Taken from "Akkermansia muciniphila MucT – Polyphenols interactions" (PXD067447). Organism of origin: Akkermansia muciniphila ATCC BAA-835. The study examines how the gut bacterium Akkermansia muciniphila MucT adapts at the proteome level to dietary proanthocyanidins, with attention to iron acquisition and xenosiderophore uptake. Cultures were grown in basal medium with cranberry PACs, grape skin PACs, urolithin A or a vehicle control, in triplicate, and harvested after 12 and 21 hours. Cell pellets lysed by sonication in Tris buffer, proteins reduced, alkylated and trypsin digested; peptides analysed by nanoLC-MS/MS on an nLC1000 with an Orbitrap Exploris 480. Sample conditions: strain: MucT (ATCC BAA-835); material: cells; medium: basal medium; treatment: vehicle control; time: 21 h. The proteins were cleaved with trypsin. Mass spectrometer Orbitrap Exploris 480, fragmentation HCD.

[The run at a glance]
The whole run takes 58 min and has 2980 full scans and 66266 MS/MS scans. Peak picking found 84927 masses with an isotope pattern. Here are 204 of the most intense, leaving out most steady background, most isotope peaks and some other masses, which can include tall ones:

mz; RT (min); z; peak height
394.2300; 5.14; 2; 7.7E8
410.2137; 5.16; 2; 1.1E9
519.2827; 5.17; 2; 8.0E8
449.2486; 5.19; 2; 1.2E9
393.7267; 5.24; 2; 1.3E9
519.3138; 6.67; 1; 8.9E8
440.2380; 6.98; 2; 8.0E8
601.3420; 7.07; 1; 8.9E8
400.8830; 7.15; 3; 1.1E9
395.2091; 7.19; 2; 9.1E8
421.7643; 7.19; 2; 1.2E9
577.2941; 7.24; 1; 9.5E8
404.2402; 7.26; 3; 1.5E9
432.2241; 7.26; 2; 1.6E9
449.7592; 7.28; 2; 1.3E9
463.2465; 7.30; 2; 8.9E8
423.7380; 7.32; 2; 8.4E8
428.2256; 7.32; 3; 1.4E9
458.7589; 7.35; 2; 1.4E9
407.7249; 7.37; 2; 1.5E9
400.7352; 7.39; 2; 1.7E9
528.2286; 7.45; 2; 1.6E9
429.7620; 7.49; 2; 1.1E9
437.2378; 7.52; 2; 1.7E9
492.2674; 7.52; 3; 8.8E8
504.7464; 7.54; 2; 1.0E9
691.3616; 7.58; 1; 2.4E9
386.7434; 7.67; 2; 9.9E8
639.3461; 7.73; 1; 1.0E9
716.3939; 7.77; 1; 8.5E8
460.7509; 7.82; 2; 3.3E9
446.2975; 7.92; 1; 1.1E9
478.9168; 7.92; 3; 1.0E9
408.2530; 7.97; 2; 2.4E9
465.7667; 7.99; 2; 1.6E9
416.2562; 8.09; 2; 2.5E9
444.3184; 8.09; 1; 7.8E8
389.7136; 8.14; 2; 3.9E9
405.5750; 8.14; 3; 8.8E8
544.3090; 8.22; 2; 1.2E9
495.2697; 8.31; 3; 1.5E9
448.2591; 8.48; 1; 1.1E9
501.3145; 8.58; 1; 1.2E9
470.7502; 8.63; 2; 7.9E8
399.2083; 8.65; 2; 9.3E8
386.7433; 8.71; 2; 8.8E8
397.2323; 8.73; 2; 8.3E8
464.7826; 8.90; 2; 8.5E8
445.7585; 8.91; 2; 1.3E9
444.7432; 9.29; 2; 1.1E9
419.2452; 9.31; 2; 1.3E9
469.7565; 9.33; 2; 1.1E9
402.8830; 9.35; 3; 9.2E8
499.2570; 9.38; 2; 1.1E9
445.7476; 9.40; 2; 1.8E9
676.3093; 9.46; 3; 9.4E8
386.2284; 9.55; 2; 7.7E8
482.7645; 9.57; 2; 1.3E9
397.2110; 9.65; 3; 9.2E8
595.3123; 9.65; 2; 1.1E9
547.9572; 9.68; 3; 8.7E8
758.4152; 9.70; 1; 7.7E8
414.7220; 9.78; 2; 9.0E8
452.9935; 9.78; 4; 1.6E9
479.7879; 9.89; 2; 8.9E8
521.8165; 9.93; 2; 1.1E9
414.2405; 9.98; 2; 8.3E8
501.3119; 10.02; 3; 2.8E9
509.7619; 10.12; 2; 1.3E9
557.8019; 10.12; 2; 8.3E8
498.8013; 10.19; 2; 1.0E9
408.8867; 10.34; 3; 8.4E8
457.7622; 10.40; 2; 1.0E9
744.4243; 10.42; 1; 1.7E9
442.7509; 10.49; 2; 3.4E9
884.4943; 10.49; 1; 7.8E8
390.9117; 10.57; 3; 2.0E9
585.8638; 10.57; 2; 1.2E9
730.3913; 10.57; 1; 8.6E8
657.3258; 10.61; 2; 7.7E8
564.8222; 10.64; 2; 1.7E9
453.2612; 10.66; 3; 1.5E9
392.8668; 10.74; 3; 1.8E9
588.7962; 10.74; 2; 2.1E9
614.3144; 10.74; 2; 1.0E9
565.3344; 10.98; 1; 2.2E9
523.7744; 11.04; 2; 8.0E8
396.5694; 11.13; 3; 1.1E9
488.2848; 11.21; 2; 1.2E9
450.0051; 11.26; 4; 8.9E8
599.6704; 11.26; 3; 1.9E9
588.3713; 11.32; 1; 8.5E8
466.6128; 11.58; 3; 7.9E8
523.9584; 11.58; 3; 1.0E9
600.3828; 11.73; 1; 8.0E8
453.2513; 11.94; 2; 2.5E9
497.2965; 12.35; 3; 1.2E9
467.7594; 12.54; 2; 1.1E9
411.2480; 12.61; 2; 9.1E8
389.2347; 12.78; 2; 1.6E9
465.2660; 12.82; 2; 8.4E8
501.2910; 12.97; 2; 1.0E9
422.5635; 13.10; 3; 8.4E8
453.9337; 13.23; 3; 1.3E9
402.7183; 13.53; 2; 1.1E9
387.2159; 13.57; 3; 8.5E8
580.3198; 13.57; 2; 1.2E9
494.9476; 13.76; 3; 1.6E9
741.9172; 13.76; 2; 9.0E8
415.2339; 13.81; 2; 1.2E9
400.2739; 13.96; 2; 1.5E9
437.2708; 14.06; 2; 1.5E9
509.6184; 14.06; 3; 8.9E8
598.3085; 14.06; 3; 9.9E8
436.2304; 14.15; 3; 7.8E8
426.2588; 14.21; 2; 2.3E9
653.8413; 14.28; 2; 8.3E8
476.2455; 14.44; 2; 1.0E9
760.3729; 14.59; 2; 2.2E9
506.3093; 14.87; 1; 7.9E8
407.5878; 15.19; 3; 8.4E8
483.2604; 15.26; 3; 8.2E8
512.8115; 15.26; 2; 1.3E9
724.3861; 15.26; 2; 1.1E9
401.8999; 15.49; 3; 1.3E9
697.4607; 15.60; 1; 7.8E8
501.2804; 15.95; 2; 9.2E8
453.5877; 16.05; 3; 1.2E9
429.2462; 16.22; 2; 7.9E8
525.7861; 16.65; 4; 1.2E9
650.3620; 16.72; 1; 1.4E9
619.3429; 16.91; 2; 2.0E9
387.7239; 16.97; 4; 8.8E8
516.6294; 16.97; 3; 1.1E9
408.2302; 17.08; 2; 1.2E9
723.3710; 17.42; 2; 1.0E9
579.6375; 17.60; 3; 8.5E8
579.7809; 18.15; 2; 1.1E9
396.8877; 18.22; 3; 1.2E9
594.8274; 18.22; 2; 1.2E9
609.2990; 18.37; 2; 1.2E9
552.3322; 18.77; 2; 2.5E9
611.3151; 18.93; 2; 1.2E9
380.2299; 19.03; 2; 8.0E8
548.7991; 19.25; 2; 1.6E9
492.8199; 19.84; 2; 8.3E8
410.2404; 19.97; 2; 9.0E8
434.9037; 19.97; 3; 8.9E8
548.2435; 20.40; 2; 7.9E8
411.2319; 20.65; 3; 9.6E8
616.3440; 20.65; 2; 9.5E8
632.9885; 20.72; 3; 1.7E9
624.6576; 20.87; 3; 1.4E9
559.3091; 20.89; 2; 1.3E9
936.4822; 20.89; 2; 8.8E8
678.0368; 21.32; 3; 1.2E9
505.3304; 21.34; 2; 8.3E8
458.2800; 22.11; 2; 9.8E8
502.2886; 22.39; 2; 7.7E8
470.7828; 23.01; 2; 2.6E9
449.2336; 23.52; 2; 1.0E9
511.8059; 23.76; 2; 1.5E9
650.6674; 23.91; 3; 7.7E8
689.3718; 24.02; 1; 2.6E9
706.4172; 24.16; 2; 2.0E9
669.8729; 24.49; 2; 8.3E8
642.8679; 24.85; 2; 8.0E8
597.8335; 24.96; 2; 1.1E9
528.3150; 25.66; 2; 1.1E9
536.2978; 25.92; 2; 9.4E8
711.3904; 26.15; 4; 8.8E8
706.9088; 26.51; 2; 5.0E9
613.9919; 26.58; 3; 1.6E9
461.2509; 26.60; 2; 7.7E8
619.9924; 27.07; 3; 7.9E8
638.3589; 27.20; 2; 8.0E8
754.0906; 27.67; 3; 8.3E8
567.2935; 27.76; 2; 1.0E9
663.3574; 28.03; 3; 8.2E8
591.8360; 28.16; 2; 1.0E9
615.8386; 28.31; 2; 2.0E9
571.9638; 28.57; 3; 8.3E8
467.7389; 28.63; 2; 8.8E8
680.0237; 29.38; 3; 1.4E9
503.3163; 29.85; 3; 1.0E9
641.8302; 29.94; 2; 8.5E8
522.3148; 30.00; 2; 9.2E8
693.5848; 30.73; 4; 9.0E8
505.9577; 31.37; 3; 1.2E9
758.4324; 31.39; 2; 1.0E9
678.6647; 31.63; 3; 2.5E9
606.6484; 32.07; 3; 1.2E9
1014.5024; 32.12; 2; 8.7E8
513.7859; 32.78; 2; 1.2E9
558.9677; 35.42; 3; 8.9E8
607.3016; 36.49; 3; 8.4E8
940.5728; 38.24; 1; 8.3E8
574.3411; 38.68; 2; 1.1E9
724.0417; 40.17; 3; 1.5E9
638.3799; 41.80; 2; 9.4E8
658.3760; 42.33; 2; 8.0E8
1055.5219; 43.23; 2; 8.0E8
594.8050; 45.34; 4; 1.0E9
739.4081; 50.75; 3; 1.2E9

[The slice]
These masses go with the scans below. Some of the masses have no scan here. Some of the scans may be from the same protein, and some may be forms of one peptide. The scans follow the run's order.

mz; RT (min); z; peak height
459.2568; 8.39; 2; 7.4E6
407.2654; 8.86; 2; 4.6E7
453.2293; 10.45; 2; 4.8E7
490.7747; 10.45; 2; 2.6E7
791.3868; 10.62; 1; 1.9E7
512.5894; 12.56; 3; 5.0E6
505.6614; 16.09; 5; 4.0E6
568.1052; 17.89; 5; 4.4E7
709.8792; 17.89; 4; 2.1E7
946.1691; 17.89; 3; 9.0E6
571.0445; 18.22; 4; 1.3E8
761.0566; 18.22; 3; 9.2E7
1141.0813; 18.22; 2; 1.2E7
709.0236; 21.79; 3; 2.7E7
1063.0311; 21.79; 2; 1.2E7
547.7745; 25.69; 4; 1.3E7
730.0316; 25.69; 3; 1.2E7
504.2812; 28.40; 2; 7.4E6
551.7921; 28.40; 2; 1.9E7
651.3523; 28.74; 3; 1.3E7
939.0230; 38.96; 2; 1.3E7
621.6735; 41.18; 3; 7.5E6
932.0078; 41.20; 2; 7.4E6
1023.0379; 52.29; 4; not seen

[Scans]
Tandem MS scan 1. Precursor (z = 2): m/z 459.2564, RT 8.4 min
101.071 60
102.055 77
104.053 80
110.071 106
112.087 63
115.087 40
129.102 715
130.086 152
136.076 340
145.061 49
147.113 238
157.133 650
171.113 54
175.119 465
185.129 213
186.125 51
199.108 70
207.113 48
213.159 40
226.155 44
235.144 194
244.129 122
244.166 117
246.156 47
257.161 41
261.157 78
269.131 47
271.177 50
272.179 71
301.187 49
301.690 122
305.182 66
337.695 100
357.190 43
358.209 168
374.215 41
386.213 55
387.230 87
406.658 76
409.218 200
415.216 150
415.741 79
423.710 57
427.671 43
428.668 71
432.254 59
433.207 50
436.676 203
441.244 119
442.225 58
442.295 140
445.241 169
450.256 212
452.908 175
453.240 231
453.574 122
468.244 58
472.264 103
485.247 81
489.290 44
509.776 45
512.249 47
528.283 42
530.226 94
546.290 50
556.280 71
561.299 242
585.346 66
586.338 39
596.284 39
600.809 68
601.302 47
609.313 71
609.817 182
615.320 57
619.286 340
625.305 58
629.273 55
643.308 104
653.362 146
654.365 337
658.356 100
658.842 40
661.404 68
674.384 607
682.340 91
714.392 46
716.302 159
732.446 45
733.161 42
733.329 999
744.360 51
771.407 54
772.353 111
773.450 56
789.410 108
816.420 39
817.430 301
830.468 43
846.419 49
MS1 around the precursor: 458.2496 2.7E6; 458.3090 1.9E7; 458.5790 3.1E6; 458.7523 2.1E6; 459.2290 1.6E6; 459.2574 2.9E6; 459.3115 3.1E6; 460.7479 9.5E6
Fragment matches: 147.113 = y1; 432.254 = y3; 561.299 = y4; 674.384 = y5; 337.695 = y5^2; 773.450 = y6; 387.230 = y6^2; 830.468 = y7; 415.741 = y7^2; 145.061 = b2; 244.129 = b3; 771.407 = b7; 129.102 = y1-H2O; 130.086 = y1-NH3; 468.244 = b5-H2O; 450.256 = precursor-H2O^2; 102.055 = imm E; 112.087 = imm R-NH3
Proposed sequence: SGVLEREK
Confidence: high, 99%
From: Carbamoyl phosphate synthase large chain (carB, B2URJ1)

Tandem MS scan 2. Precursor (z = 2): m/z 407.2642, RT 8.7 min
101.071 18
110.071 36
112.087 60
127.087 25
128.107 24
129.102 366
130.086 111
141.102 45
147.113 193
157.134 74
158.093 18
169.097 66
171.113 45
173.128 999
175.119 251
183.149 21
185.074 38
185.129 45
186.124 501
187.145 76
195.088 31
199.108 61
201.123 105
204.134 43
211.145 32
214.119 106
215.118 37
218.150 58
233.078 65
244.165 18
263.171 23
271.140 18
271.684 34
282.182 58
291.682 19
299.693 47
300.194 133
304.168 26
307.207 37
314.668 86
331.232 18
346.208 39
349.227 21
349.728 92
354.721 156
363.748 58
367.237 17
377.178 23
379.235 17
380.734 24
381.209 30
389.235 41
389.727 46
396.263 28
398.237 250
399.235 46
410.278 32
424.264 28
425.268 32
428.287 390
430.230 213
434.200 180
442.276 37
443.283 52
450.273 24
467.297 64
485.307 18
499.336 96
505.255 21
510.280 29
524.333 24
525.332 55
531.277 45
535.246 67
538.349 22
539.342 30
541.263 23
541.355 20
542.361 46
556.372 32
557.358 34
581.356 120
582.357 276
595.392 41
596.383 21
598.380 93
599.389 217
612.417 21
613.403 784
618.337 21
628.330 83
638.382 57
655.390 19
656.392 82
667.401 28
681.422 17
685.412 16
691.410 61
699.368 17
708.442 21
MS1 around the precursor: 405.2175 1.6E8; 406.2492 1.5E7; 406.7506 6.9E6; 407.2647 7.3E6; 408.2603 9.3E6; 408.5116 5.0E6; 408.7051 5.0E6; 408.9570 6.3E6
Fragment matches: 147.113 = y1; 218.150 = y2; 331.232 = y3; 428.287 = y4; 613.403 = y6; 307.207 = y6^2; 363.748 = y7^2; 201.123 = b2; 129.102 = y1-H2O; 130.086 = y1-NH3; 410.278 = y4-H2O; 173.128 = a2; 282.182 = internal-PLA; 396.263 = internal-IGKP
Proposed sequence: SIGKPLAK
Confidence: high, 99%
From: Carbamoyl phosphate synthase large chain (carB, B2URJ1)

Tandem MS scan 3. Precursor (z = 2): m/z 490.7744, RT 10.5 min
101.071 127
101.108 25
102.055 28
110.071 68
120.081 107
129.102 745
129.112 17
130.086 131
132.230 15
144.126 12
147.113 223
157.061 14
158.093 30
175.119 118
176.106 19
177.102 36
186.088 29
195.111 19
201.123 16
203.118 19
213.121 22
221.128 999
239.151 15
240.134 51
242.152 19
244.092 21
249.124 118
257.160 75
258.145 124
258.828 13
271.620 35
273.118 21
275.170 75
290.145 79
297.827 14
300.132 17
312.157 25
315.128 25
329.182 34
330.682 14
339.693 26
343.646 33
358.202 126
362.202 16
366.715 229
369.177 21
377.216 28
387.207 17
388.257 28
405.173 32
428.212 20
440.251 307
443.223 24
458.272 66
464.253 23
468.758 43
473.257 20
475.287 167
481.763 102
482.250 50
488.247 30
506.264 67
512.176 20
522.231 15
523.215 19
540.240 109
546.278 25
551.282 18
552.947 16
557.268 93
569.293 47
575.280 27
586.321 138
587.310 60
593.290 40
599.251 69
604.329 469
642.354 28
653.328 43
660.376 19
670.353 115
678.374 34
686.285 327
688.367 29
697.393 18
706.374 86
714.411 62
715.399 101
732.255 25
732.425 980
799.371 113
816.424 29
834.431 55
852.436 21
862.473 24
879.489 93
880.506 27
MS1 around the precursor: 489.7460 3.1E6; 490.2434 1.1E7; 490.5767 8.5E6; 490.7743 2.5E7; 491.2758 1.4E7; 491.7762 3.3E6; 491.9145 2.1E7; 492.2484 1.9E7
Fragment matches: 147.113 = y1; 275.170 = y2; 388.257 = y3; 475.287 = y4; 604.329 = y5; 732.425 = y6; 366.715 = y6^2; 879.489 = y7; 440.251 = y7^2; 249.124 = b2; 377.216 = b3; 506.264 = b4; 593.290 = b5; 706.374 = b6; 834.431 = b7; 129.102 = y1-H2O; 130.086 = y1-NH3; 257.160 = y2-H2O; 258.145 = y2-NH3; 586.321 = y5-H2O; 587.310 = y5-NH3; 714.411 = y6-H2O; 715.399 = y6-NH3; 358.202 = y6-NH3^2; 862.473 = y7-NH3; 488.247 = b4-H2O; 575.280 = b5-H2O; 688.367 = b6-H2O; 816.424 = b7-H2O; 221.128 = a2; 481.763 = precursor-H2O^2; 201.123 = internal-SL; 242.152 = internal-LQ; 329.182 = internal-SLQ; 101.071 = imm Q; 101.108 = imm K; 102.055 = imm E; 120.081 = imm F
Proposed sequence: TFKESLQK
Confidence: high, 99%
From: Carbamoyl phosphate synthase large chain (carB, B2URJ1)
Probable co-eluting peptide: KNAENIISGHDDR (3+), giving 175.119 = y1; 290.145 = y2; 405.173 = y3; 443.223 = b4; 557.268 = b5; 599.251 = y5; 670.353 = b6; 686.285 = y6; 799.371 = y7

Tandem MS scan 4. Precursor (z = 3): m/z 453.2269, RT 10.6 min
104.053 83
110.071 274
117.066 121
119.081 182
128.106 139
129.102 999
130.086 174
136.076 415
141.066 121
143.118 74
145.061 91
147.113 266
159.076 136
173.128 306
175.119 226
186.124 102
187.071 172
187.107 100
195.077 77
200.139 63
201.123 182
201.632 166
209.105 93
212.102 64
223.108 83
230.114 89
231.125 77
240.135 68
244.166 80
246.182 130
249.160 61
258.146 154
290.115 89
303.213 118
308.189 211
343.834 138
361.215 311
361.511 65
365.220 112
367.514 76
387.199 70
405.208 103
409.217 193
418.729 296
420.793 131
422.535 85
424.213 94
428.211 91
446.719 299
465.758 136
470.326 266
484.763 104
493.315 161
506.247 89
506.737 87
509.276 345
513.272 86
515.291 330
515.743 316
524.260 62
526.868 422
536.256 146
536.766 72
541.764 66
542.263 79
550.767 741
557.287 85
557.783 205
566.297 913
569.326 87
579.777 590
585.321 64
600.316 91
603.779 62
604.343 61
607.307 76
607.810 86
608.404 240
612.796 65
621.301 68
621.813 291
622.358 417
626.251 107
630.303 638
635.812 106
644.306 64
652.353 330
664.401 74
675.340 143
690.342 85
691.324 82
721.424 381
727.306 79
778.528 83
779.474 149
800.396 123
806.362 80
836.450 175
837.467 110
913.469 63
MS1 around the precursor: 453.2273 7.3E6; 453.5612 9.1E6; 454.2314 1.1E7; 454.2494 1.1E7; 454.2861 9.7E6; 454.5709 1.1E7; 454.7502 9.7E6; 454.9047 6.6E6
Fragment matches: 175.119 = y1; 201.632 = y3^2; 446.719 = y7^2; 550.767 = y9^2; 367.514 = y9^3; 607.307 = y10^2; 405.208 = y10^3; 424.213 = y11^3; 145.061 = b2; 258.146 = b3; 506.247 = y8-H2O^2; 506.737 = y8-NH3^2; 541.764 = y9-H2O^2; 240.135 = b3-H2O; 117.066 = a2; 104.053 = imm M; 110.071 = imm H; 542.263 = y9-H2O^2 13C; 607.810 = y10^2 13C
Proposed sequence: SGIAHTMEEARR
Confidence: high, 99%
From: Carbamoyl phosphate synthase large chain (carB, B2URJ1)

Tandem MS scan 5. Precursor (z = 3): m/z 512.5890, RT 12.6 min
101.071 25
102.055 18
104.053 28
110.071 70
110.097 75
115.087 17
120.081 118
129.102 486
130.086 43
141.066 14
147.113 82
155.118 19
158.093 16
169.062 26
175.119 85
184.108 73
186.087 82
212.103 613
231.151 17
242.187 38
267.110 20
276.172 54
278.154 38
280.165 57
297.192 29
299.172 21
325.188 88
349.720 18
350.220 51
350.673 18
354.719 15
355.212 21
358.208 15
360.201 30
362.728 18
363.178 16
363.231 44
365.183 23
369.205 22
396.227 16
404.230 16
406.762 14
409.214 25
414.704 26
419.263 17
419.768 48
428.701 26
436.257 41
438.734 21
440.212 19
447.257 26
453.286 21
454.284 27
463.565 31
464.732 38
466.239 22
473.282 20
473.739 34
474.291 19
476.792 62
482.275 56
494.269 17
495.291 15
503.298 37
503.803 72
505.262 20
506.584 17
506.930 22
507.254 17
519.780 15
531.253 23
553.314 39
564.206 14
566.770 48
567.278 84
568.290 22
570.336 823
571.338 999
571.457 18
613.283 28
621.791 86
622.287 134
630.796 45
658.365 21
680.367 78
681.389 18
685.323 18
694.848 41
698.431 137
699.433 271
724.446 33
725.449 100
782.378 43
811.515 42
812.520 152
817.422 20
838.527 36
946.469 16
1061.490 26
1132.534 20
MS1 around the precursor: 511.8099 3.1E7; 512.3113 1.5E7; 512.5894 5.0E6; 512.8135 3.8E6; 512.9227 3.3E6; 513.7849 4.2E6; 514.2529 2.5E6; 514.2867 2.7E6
Fragment matches: 147.113 = y1; 278.154 = y2; 365.183 = y3; 466.239 = y4; 567.278 = y5; 680.367 = y6; 817.422 = y7; 409.214 = y7^2; 946.469 = y8; 473.739 = y8^2; 1061.490 = y9; 531.253 = y9^2; 1132.534 = y10; 566.770 = y10^2; 630.796 = y11^2; 694.848 = y12^2; 463.565 = y12^3; 276.172 = b2; 404.230 = b3; 428.701 = b7^2; 129.102 = y1-H2O; 130.086 = y1-NH3; 464.732 = y8-H2O^2; 621.791 = y11-H2O^2; 622.287 = y11-NH3^2; 506.584 = precursor-H2O^3; 101.071 = imm Q; 102.055 = imm E; 104.053 = imm M; 110.071 = imm H; 120.081 = imm F
Proposed sequence: FKQADEHLTTSMK
Confidence: high, 99%
From: Carbamoyl phosphate synthase large chain (carB, B2URJ1)

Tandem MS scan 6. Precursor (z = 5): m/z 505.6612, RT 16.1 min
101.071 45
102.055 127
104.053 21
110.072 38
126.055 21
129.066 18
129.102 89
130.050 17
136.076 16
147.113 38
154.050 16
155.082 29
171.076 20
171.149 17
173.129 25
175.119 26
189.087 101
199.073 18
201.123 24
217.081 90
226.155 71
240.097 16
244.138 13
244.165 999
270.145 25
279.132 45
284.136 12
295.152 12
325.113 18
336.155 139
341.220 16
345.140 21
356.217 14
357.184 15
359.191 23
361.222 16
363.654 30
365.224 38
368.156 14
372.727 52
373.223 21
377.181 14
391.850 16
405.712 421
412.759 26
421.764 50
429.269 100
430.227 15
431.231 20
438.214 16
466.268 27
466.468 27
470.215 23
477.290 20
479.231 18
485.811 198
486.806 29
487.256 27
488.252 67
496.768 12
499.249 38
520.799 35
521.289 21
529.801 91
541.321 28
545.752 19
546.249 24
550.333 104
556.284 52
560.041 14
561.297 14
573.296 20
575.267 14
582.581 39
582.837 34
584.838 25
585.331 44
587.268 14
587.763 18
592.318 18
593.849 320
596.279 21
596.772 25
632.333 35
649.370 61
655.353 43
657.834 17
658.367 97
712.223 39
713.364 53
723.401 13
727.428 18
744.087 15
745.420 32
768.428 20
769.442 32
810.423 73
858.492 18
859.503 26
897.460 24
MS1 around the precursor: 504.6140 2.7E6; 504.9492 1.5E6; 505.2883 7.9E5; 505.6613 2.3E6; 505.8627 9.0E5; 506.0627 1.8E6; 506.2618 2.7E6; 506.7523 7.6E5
Fragment matches: 147.113 = y1; 372.727 = y6^2; 429.269 = y7^2; 485.811 = y8^2; 550.333 = y9^2; 593.849 = y10^2; 658.367 = y11^2; 488.252 = y21^5; 217.081 = b2; 345.140 = b3; 129.102 = y1-H2O; 584.838 = y10-H2O^2; 585.331 = y10-NH3^2; 649.370 = y11-H2O^2; 199.073 = b2-H2O; 545.752 = b10-H2O^2; 596.279 = b11-H2O^2; 189.087 = a2; 356.217 = internal-ELI; 101.071 = imm Q; 102.055 = imm E; 110.072 = imm H; 546.249 = b10-H2O^2 13C
Proposed sequence: SEQQQAHPTTTESELIAVRRDK
Confidence: fairly high, 90%
From: Lysine--tRNA ligase (lysS, B2UQ97)
Probable co-eluting peptide: RGDNLVIIADGKNK (3+), giving 556.284 = b5; 561.297 = y5; 632.333 = y6; 655.353 = b6; 745.420 = y7

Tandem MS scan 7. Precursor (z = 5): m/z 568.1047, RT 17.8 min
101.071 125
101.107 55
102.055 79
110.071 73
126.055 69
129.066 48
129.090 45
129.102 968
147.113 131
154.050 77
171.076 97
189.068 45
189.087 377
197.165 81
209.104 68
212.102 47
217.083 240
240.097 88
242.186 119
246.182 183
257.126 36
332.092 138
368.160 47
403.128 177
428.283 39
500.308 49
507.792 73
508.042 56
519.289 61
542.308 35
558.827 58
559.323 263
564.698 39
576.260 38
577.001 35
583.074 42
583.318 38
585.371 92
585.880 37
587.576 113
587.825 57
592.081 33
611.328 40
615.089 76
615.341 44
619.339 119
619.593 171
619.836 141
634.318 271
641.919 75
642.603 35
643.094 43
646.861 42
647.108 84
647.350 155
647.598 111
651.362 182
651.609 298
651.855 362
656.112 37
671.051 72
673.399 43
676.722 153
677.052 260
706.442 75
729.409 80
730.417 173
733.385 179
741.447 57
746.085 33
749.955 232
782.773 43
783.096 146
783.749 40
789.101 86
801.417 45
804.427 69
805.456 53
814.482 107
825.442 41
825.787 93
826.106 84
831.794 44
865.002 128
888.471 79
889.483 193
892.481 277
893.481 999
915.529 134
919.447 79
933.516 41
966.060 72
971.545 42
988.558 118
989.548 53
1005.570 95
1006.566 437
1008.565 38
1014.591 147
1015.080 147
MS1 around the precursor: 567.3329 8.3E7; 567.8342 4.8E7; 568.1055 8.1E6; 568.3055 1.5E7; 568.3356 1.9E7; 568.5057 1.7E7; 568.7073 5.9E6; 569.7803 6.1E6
Against scan 6, the neutral mass is about 312.22 Da heavier. Shared peaks include scan 6's b2 and y1. Shifted by that mass, divided by the ion's charge: that scan's y7^2 to 585.371 (y10^2 here), y8^2 to 641.919 (y11^2 here), y9^2 to 706.442 (y12^2 here), y10^2 to 749.955 (y13^2 here), y11^2 to 814.482 (y14^2 here).
Fragment matches: 147.113 = y1; 585.371 = y10^2; 641.919 = y11^2; 428.283 = y11^3; 706.442 = y12^2; 749.955 = y13^2; 500.308 = y13^3; 814.482 = y14^2; 865.002 = y15^2; 577.001 = y15^3; 915.529 = y16^2; 966.060 = y17^2; 1014.591 = y18^2; 676.722 = y18^3; 746.085 = y20^3; 217.083 = b2; 129.102 = y1-H2O; 741.447 = y13-NH3^2; 1005.570 = y18-H2O^2; 189.087 = a2; 564.698 = precursor-NH3^5; 101.071 = imm Q; 101.107 = imm K; 102.055 = imm E; 110.071 = imm H; 677.052 = y18^3 13C
Proposed sequence: SEQQQAHPTTTESELIAVRRDKLAK
Confidence: high, 99%
From: Lysine--tRNA ligase (lysS, B2UQ97)

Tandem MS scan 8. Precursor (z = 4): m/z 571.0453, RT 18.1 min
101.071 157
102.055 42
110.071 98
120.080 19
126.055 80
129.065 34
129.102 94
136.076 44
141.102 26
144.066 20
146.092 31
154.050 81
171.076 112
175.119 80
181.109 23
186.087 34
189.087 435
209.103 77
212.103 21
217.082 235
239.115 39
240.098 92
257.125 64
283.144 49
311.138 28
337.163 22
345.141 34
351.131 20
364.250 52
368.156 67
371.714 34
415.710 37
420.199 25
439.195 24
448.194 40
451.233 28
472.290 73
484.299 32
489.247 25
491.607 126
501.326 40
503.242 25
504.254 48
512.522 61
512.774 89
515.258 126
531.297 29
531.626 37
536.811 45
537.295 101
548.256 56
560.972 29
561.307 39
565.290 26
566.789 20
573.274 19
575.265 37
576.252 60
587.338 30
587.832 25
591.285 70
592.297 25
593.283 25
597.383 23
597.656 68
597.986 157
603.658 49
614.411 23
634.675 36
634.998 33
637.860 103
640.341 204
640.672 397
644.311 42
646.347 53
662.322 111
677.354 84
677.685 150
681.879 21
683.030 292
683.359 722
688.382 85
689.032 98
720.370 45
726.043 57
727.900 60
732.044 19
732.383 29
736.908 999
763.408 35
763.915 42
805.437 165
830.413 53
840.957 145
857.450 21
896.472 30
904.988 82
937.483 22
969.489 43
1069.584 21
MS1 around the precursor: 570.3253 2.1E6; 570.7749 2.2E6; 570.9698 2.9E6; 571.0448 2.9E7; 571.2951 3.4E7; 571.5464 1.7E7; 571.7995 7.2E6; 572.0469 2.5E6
Compared with scan 6, the neutral mass is about 243.12 Da lighter. Recurring here: scan 6's b2 and b3. Shifted by that mass, divided by the ion's charge: that scan's y8^2 to 364.250 (y6^2 here), y10^2 to 472.290 (y8^2 here), y11^2 to 536.811 (y9^2 here).
Fragment matches: 175.119 = y1; 501.326 = y4; 614.411 = y5; 364.250 = y6^2; 472.290 = y8^2; 536.811 = y9^2; 587.338 = y10^2; 637.860 = y11^2; 688.382 = y12^2; 736.908 = y13^2; 491.607 = y13^3; 805.437 = y14^2; 537.295 = y14^3; 840.957 = y15^2; 560.972 = y15^3; 904.988 = y16^2; 603.658 = y16^3; 646.347 = y17^3; 689.032 = y18^3; 732.044 = y19^3; 217.082 = b2; 345.141 = b3; 484.299 = y4-NH3; 597.383 = y5-NH3; 727.900 = y13-H2O^2; 896.472 = y16-NH3^2; 189.087 = a2; 566.789 = precursor-NH3^4; 181.109 = internal-AH-CO; 209.103 = internal-AH; 257.125 = internal-QQ; 337.163 = internal-QAH; 101.071 = imm Q; 102.055 = imm E; 110.071 = imm H; 561.307 = y15^3 13C; 732.383 = y19^3 13C
Proposed sequence: SEQQQAHPTTTESELIAVRR
Confidence: high, 99%
From: Lysine--tRNA ligase (lysS, B2UQ97)

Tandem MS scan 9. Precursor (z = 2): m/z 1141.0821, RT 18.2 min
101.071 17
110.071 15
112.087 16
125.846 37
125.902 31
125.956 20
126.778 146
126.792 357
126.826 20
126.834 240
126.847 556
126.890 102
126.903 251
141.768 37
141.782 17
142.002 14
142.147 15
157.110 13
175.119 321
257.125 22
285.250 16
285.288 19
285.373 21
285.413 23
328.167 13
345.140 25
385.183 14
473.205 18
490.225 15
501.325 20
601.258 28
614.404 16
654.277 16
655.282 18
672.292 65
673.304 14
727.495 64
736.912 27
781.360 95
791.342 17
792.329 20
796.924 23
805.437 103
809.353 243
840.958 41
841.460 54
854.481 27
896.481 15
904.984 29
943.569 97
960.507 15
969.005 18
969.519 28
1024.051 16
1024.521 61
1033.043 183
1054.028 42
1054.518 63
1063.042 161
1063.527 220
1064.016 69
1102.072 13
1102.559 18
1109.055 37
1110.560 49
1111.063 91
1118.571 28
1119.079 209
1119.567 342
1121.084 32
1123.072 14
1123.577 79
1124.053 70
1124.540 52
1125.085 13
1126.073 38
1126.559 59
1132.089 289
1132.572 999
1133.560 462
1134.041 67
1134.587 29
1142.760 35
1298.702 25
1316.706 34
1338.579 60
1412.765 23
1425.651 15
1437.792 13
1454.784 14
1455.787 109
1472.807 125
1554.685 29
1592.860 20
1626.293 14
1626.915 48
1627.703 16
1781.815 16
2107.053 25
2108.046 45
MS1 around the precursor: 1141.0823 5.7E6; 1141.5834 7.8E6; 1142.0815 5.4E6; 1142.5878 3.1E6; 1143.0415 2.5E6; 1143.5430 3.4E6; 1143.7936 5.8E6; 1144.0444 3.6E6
Same neutral mass as scan 8, in a different charge state and at about the same time. Shared peaks include scan 8's b3, y1, y4, y5, y13^2, y14^2, y15^2 and y16^2.
Fragment matches: 175.119 = y1; 501.325 = y4; 614.404 = y5; 727.495 = y6; 943.569 = y8; 1472.807 = y13; 736.912 = y13^2; 805.437 = y14^2; 840.958 = y15^2; 904.984 = y16^2; 969.005 = y17^2; 1033.043 = y18^2; 345.140 = b3; 473.205 = b4; 601.258 = b5; 672.292 = b6; 809.353 = b7; 1338.579 = b12; 1554.685 = b14; 2107.053 = b19; 1054.028 = b19^2; 157.110 = y1-H2O; 1454.784 = y13-H2O; 1455.787 = y13-NH3; 1592.860 = y14-NH3; 796.924 = y14-NH3^2; 896.481 = y16-NH3^2; 960.507 = y17-NH3^2; 1024.051 = y18-H2O^2; 1024.521 = y18-NH3^2; 654.277 = b6-H2O; 791.342 = b7-H2O; 792.329 = b7-NH3; 781.360 = a7; 1132.089 = precursor-H2O^2; 1132.572 = precursor-NH3^2; 257.125 = internal-QQ; 385.183 = internal-QQQ; 101.071 = imm Q; 110.071 = imm H; 112.087 = imm R-NH3; 841.460 = y15^2 13C; 2108.046 = b19 13C
Proposed sequence: SEQQQAHPTTTESELIAVRR
Confidence: high, 99%
From: Lysine--tRNA ligase (lysS, B2UQ97)

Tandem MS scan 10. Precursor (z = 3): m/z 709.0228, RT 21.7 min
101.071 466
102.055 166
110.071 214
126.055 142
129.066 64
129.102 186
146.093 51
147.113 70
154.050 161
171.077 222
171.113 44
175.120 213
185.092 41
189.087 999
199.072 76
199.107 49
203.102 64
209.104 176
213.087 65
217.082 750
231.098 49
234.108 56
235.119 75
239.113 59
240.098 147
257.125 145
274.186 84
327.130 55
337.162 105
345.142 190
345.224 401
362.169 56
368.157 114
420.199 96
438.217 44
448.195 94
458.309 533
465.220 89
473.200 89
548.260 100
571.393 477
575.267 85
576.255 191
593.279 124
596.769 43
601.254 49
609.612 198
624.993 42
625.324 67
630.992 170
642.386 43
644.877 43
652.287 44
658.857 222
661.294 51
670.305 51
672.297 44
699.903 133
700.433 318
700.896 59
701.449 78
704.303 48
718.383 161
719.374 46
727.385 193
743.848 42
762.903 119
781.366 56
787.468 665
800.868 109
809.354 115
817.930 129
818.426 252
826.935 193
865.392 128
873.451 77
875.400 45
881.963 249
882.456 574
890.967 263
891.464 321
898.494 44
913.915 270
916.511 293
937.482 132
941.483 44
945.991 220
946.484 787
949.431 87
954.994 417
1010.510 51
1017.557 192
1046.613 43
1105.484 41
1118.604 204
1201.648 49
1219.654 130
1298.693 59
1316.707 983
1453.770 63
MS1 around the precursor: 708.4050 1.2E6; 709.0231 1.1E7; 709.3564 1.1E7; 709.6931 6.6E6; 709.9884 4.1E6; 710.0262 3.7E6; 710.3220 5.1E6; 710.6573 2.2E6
Compared with scan 9, the neutral mass is about 156.10 Da lighter. Recurring here: scan 9's b3, b4, b5, b6, b7 and y1. Moved by the same mass: scan 9's y4 to 345.224 (y3 here), y5 to 458.309 (y4 here), y6 to 571.393 (y5 here), y8 to 787.468 (y7 here), y13 to 1316.707 (y12 here).
Fragment matches: 175.120 = y1; 274.186 = y2; 345.224 = y3; 458.309 = y4; 571.393 = y5; 700.433 = y6; 787.468 = y7; 916.511 = y8; 1017.557 = y9; 1118.604 = y10; 1219.654 = y11; 1316.707 = y12; 658.857 = y12^2; 1453.770 = y13; 727.385 = y13^2; 762.903 = y14^2; 826.935 = y15^2; 890.967 = y16^2; 954.994 = y17^2; 217.082 = b2; 345.142 = b3; 473.200 = b4; 601.254 = b5; 672.297 = b6; 809.354 = b7; 898.494 = y8-H2O; 1201.648 = y11-H2O; 1298.693 = y12-H2O; 718.383 = y13-H2O^2; 817.930 = y15-H2O^2; 818.426 = y15-NH3^2; 881.963 = y16-H2O^2; 882.456 = y16-NH3^2; 945.991 = y17-H2O^2; 946.484 = y17-NH3^2; 1010.510 = y18-H2O^2; 199.072 = b2-H2O; 327.130 = b3-H2O; 596.769 = b11-NH3^2; 189.087 = a2; 171.113 = internal-AV; 185.092 = internal-TT-H2O; 199.107 = internal-PT; 203.102 = internal-TT; 209.104 = internal-AH; 213.087 = internal-TE-H2O; 231.098 = internal-TE; 235.119 = internal-HP; 257.125 = internal-QQ; 337.162 = internal-QAH; 465.220 = internal-QQAH; 101.071 = imm Q; 102.055 = imm E; 110.071 = imm H; 891.464 = y16^2 13C
Proposed sequence: SEQQQAHPTTTESELIAVR
Confidence: high, 99%
From: Lysine--tRNA ligase (lysS, B2UQ97)

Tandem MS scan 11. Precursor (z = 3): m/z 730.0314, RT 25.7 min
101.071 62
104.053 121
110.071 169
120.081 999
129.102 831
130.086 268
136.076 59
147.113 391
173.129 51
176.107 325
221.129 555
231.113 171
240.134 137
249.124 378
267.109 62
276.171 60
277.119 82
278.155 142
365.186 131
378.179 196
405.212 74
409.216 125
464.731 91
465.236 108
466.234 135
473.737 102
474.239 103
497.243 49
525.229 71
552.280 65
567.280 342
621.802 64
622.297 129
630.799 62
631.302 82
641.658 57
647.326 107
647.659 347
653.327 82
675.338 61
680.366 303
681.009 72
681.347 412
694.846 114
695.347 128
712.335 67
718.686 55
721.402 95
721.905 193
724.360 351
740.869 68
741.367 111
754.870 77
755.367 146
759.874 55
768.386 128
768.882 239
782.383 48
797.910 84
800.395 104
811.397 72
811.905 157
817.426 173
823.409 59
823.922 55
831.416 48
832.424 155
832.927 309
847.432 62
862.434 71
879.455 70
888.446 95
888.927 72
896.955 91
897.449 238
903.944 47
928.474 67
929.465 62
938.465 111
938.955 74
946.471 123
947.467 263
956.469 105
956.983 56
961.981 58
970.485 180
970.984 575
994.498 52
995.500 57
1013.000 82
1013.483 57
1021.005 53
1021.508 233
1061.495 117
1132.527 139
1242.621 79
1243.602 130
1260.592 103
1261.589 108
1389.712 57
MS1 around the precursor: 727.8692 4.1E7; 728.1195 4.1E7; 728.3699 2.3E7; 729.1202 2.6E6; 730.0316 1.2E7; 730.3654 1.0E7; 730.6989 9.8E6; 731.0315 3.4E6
Against scan 5, this peptide measures about 652.33 Da heavier. Shared peaks include scan 5's y7, y7^2, y8, y8^2, y9, y10, y11^2 and y12^2. Shifted by that mass, divided by the ion's charge: scan 5's b7^2 to 754.870 (b12^2 here), y12^3 to 681.009 (y17^3 here).
Fragment matches: 147.113 = y1; 278.155 = y2; 365.186 = y3; 466.234 = y4; 567.280 = y5; 680.366 = y6; 817.426 = y7; 409.216 = y7^2; 946.471 = y8; 473.737 = y8^2; 1061.495 = y9; 1132.527 = y10; 1260.592 = y11; 630.799 = y11^2; 694.846 = y12^2; 768.386 = y13^2; 832.424 = y14^2; 896.955 = y15^2; 970.485 = y16^2; 647.326 = y16^3; 1021.005 = y17^2; 681.009 = y17^3; 249.124 = b2; 525.229 = b4; 653.327 = b5; 800.395 = b6; 1242.621 = b10; 621.802 = b10^2; 754.870 = b12^2; 811.397 = b13^2; 1021.508 = b17^2; 129.102 = y1-H2O; 130.086 = y1-NH3; 464.731 = y8-H2O^2; 622.297 = y11-NH3^2; 759.874 = y13-NH3^2; 823.409 = y14-H2O^2; 823.922 = y14-NH3^2; 888.446 = y15-NH3^2; 961.981 = y16-NH3^2; 231.113 = b2-H2O; 378.179 = b3-H2O; 782.383 = b6-H2O; 903.944 = b15-NH3^2; 947.467 = b16-NH3^2; 221.129 = a2; 497.243 = a4; 724.360 = precursor-NH3^3; 267.109 = internal-EH; 276.171 = internal-KF; 277.119 = internal-FE; 405.212 = internal-FEK; 552.280 = internal-FEKF; 101.071 = imm Q; 104.053 = imm M; 110.071 = imm H; 120.081 = imm F; 474.239 = y8^2 13C; 631.302 = y11^2 13C; 695.347 = y12^2 13C; 832.927 = y14^2 13C; 1261.589 = y11 13C
Proposed sequence: FTFEKFKQADEHLTTSMK
Confidence: high, 99%
From: Carbamoyl phosphate synthase large chain (carB, B2URJ1)

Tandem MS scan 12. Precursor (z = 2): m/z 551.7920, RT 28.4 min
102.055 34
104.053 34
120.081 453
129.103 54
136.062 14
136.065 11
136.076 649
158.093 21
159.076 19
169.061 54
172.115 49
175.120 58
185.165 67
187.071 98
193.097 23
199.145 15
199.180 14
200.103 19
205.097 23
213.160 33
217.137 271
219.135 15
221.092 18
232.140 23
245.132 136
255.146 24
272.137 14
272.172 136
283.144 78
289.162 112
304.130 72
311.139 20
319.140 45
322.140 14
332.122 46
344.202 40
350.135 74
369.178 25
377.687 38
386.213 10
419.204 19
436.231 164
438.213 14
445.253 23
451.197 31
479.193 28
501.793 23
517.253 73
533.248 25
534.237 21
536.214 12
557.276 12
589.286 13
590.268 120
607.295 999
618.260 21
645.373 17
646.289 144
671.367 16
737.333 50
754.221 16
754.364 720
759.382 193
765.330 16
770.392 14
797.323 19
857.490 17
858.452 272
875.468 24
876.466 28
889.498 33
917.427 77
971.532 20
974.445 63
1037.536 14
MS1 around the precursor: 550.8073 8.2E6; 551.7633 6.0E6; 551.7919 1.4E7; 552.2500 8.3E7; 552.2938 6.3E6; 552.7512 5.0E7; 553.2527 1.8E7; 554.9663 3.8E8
Fragment matches: 175.120 = y1; 272.172 = y2; 386.213 = y3; 517.253 = y4; 646.289 = y5; 759.382 = y6; 858.452 = y7; 971.532 = y8; 245.132 = b2; 344.202 = b3; 158.093 = y1-NH3; 255.146 = y2-NH3; 217.137 = a2; 102.055 = imm E; 104.053 = imm M
Proposed sequence: MIVIEMNPR
Confidence: high, 99%
From: Carbamoyl phosphate synthase large chain (carB, B2URJ1)
Probable co-eluting peptide: EGYFGNFGGR (2+), giving 187.071 = b2; 232.140 = y2; 289.162 = y3; 350.135 = b3; 436.231 = y4; 607.295 = y6; 754.364 = y7; 917.427 = y8; 974.445 = y9

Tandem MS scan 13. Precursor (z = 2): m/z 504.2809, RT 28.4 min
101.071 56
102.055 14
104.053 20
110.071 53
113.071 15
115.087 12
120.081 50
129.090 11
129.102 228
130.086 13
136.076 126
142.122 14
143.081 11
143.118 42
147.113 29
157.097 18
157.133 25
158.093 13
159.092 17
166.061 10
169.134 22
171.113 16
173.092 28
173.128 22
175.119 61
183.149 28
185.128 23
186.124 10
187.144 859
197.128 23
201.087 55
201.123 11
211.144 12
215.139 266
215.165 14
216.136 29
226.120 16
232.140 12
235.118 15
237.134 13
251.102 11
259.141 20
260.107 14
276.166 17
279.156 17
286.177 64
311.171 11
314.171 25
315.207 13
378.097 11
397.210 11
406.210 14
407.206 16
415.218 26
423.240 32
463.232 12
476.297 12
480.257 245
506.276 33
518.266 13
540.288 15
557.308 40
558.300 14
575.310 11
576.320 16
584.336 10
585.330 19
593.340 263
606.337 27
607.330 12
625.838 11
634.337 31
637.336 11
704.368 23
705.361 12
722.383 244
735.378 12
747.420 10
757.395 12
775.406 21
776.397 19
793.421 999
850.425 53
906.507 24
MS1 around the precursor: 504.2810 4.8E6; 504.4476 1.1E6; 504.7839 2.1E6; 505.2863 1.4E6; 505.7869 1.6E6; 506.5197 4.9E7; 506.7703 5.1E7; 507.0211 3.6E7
Fragment matches: 175.119 = y1; 276.166 = y2; 423.240 = y3; 480.257 = y4; 593.340 = y5; 722.383 = y6; 793.421 = y7; 397.210 = y7^2; 906.507 = y8; 215.139 = b2; 286.177 = b3; 415.218 = b4; 585.330 = b6; 158.093 = y1-NH3; 259.141 = y2-NH3; 406.210 = y3-NH3; 463.232 = y4-NH3; 576.320 = y5-NH3; 704.368 = y6-H2O; 705.361 = y6-NH3; 775.406 = y7-H2O; 776.397 = y7-NH3; 197.128 = b2-H2O; 187.144 = a2; 143.118 = internal-LG-CO; 157.133 = internal-LA-CO; 171.113 = internal-LG; 173.092 = internal-AE-CO; 185.128 = internal-LA; 201.087 = internal-AE; 314.171 = internal-LAE; 102.055 = imm E; 120.081 = imm F
Proposed sequence: TLAELGFTR
Confidence: high, 99%
From: Carbamoyl phosphate synthase large chain (carB, B2URJ1)

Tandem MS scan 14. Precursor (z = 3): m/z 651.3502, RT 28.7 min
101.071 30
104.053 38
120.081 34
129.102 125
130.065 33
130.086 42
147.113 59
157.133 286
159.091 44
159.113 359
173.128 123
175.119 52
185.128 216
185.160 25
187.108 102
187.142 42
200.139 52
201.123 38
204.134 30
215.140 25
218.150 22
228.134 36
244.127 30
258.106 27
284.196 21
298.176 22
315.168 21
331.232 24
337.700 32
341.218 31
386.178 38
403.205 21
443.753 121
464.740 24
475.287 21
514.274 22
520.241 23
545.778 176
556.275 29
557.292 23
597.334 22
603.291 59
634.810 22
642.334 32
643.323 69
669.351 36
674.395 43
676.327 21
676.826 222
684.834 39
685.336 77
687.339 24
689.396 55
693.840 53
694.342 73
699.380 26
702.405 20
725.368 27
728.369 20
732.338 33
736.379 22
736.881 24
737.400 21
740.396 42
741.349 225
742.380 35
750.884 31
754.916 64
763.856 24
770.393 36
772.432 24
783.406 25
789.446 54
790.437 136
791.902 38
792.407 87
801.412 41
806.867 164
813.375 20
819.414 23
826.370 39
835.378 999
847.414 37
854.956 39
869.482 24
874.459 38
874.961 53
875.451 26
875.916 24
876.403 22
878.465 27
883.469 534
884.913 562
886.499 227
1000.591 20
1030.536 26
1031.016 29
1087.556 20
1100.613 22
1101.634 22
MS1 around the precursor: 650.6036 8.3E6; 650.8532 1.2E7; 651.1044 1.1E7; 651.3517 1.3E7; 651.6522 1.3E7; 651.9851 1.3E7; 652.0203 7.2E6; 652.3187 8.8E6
Fragment matches: 147.113 = y1; 475.287 = y4; 597.334 = y10^2; 689.396 = y12^2; 754.916 = y13^2; 790.437 = y14^2; 854.956 = y15^2; 883.469 = y16^2; 187.108 = b2; 244.127 = b3; 129.102 = y1-H2O; 130.086 = y1-NH3; 874.459 = y16-H2O^2; 874.961 = y16-NH3^2; 159.113 = a2; 258.106 = internal-GEA; 101.071 = imm Q; 104.053 = imm M; 120.081 = imm F
Proposed sequence: SVGEAMAIGRTFKESLQK
Confidence: fairly high, 90%
From: Carbamoyl phosphate synthase large chain (carB, B2URJ1)
Probable co-eluting peptide: RNDKQQWTLDTLTLPSKQDLAK (4+), giving 218.150 = y2; 331.232 = y3; 386.178 = b3; 514.274 = b4; 642.334 = b5; 770.393 = b6; 789.446 = y7; 886.499 = y8

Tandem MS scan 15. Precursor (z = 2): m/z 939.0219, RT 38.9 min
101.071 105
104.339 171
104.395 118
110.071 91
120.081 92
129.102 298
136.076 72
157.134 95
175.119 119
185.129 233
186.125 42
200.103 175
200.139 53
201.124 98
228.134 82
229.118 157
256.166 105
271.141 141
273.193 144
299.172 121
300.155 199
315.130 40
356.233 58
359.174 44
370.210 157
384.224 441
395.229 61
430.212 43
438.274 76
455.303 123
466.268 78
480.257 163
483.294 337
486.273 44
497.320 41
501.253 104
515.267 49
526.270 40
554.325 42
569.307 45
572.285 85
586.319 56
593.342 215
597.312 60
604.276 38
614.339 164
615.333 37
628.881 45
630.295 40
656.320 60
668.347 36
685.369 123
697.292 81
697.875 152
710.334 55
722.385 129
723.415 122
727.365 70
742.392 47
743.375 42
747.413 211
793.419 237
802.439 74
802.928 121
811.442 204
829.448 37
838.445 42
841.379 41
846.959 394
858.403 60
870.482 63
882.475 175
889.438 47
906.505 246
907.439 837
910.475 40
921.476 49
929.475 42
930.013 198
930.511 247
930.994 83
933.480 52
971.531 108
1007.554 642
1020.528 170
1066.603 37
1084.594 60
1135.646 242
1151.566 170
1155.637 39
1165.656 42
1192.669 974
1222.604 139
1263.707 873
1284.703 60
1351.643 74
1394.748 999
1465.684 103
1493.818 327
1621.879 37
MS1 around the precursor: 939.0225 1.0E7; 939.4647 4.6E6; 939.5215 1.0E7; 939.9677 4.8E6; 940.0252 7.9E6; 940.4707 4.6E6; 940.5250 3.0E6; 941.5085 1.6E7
Compared with scan 13, the neutral mass is about 869.48 Da heavier. The peaks in common include that scan's y1, y4, y5, y6, y7 and y8. Shifted by that mass: that scan's b4 to 1284.703 (b13 here).
Fragment matches: 175.119 = y1; 480.257 = y4; 593.342 = y5; 722.385 = y6; 793.419 = y7; 906.505 = y8; 1007.554 = y9; 1135.646 = y10; 1192.669 = y11; 1263.707 = y12; 1394.748 = y13; 697.875 = y13^2; 1493.818 = y14; 747.413 = y14^2; 1621.879 = y15; 811.442 = y15^2; 846.959 = y16^2; 882.475 = y17^2; 185.129 = b2; 256.166 = b3; 384.224 = b4; 483.294 = b5; 614.339 = b6; 685.369 = b7; 742.392 = b8; 870.482 = b9; 971.531 = b10; 486.273 = b10^2; 1284.703 = b13; 802.439 = y15-H2O^2; 802.928 = y15-NH3^2; 838.445 = y16-NH3^2; 466.268 = b5-NH3; 597.312 = b6-NH3; 668.347 = b7-NH3; 1066.603 = b11-H2O; 157.134 = a2; 930.013 = precursor-H2O^2; 930.511 = precursor-NH3^2; 186.125 = internal-GK; 200.103 = internal-AQ; 200.139 = internal-QV-CO; 228.134 = internal-QV; 271.141 = internal-AAQ; 299.172 = internal-AQV; 300.155 = internal-ELG; 359.174 = internal-QVM; 370.210 = internal-AAQV; 430.212 = internal-AQVM; 101.071 = imm Q; 120.081 = imm F
Proposed sequence: LAAQVMAGKTLAELGFTR
Confidence: high, 99%
From: Carbamoyl phosphate synthase large chain (carB, B2URJ1)

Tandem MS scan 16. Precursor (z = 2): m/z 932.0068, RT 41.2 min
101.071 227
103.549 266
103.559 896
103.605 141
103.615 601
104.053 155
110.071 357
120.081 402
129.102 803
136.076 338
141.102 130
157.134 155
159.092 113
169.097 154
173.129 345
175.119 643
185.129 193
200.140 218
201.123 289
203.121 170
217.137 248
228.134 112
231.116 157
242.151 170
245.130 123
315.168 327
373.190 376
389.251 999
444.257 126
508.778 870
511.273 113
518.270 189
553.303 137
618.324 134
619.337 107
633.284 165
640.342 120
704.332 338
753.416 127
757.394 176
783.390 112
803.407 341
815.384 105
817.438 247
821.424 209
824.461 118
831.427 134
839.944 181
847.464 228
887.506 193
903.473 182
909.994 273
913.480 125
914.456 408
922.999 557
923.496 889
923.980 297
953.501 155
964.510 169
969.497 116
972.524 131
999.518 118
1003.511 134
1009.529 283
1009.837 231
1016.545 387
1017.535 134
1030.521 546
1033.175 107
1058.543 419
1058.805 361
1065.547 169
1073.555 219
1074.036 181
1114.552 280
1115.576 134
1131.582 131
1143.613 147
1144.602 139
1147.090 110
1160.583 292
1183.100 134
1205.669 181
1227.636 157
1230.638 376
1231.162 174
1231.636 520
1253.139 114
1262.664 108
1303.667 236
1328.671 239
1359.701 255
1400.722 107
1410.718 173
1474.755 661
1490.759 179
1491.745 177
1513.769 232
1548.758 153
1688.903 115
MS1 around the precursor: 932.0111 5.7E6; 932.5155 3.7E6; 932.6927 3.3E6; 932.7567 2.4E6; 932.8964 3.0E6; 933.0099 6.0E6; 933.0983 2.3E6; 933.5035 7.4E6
Fragment matches: 175.119 = y1; 389.251 = y3; 618.324 = y5; 887.506 = y7; 1016.545 = y8; 508.778 = y8^2; 1131.582 = y9; 783.390 = y13^2; 839.944 = y14^2; 185.129 = b2; 619.337 = b6; 847.464 = b8; 1359.701 = b12; 1474.755 = b13; 1688.903 = b15; 757.394 = y6-NH3; 999.518 = y8-NH3; 1114.552 = y9-NH3; 1227.636 = y10-NH3; 1328.671 = y11-NH3; 1490.759 = y12-H2O; 1491.745 = y12-NH3; 1548.758 = y13-NH3; 831.427 = y14-NH3^2; 157.134 = a2; 922.999 = precursor-H2O^2; 923.496 = precursor-NH3^2; 242.151 = internal-AIG; 136.076 = imm Y
Proposed sequence: LAIGYTLDELRNDITR
Confidence: high, 99%
From: Carbamoyl phosphate synthase large chain (carB, B2URJ1)

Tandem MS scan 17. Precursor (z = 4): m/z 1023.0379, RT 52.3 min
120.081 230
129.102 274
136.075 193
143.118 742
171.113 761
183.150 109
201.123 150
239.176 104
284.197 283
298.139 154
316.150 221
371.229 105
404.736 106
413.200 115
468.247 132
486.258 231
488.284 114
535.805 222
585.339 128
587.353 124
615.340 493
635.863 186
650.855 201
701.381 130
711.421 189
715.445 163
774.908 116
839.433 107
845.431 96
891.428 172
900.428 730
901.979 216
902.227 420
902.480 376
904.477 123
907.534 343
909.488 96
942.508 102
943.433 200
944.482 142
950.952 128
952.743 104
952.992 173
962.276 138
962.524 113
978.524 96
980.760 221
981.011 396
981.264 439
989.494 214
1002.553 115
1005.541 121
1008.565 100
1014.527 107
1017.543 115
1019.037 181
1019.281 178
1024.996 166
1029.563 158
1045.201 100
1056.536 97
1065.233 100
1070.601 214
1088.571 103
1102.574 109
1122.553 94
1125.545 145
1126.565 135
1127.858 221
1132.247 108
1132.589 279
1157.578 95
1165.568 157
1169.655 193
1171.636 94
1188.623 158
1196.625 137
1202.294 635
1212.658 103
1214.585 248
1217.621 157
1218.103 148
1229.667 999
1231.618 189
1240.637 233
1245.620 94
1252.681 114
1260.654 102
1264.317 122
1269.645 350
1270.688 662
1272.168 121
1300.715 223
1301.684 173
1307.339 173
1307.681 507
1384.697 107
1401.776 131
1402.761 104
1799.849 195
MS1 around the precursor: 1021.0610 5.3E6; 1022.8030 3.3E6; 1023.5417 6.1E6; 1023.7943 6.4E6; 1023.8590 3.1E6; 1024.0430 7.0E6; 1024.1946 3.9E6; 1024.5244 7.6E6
Fragment matches: nothing assigned
Proposed sequence: not identified

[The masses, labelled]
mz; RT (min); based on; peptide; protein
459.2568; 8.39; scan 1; SGVLEREK; carB
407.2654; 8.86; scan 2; SIGKPLAK; carB
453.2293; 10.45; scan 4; SGIAHTMEEARR; carB
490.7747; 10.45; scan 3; TFKESLQK; carB
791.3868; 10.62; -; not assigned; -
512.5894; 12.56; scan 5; FKQADEHLTTSMK; carB
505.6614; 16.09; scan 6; SEQQQAHPTTTESELIAVRRDK; lysS
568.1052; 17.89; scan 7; SEQQQAHPTTTESELIAVRRDKLAK; lysS
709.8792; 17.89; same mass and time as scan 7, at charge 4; SEQQQAHPTTTESELIAVRRDKLAK; lysS
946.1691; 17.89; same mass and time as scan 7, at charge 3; SEQQQAHPTTTESELIAVRRDKLAK; lysS
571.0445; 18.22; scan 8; SEQQQAHPTTTESELIAVRR; lysS
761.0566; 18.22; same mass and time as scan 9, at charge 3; SEQQQAHPTTTESELIAVRR; lysS
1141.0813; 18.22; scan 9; SEQQQAHPTTTESELIAVRR; lysS
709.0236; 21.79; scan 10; SEQQQAHPTTTESELIAVR; lysS
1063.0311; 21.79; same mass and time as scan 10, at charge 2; SEQQQAHPTTTESELIAVR; lysS
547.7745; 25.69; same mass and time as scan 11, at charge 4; FTFEKFKQADEHLTTSMK; carB
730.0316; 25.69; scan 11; FTFEKFKQADEHLTTSMK; carB
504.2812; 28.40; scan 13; TLAELGFTR; carB
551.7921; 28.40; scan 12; MIVIEMNPR; carB
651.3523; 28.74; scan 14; SVGEAMAIGRTFKESLQK; carB
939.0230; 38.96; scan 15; LAAQVMAGKTLAELGFTR; carB
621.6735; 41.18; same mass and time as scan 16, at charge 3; LAIGYTLDELRNDITR; carB
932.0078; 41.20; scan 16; LAIGYTLDELRNDITR; carB
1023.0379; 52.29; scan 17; not assigned; -

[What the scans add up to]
- Scans 1, 2, 3, 4, 5, 11, 12, 13, 14, 15 and 16: 11 peptides of Carbamoyl phosphate synthase large chain (carB, B2URJ1). These scans cover residues 105-112, 146-157, 296-304, 327-342, 362-397 and 847-872 of its 1067 residues.
- Scans 6, 7, 8, 9 and 10: 4 peptides of Lysine--tRNA ligase (lysS, B2UQ97). These scans cover residues 2-26 of its 493 residues.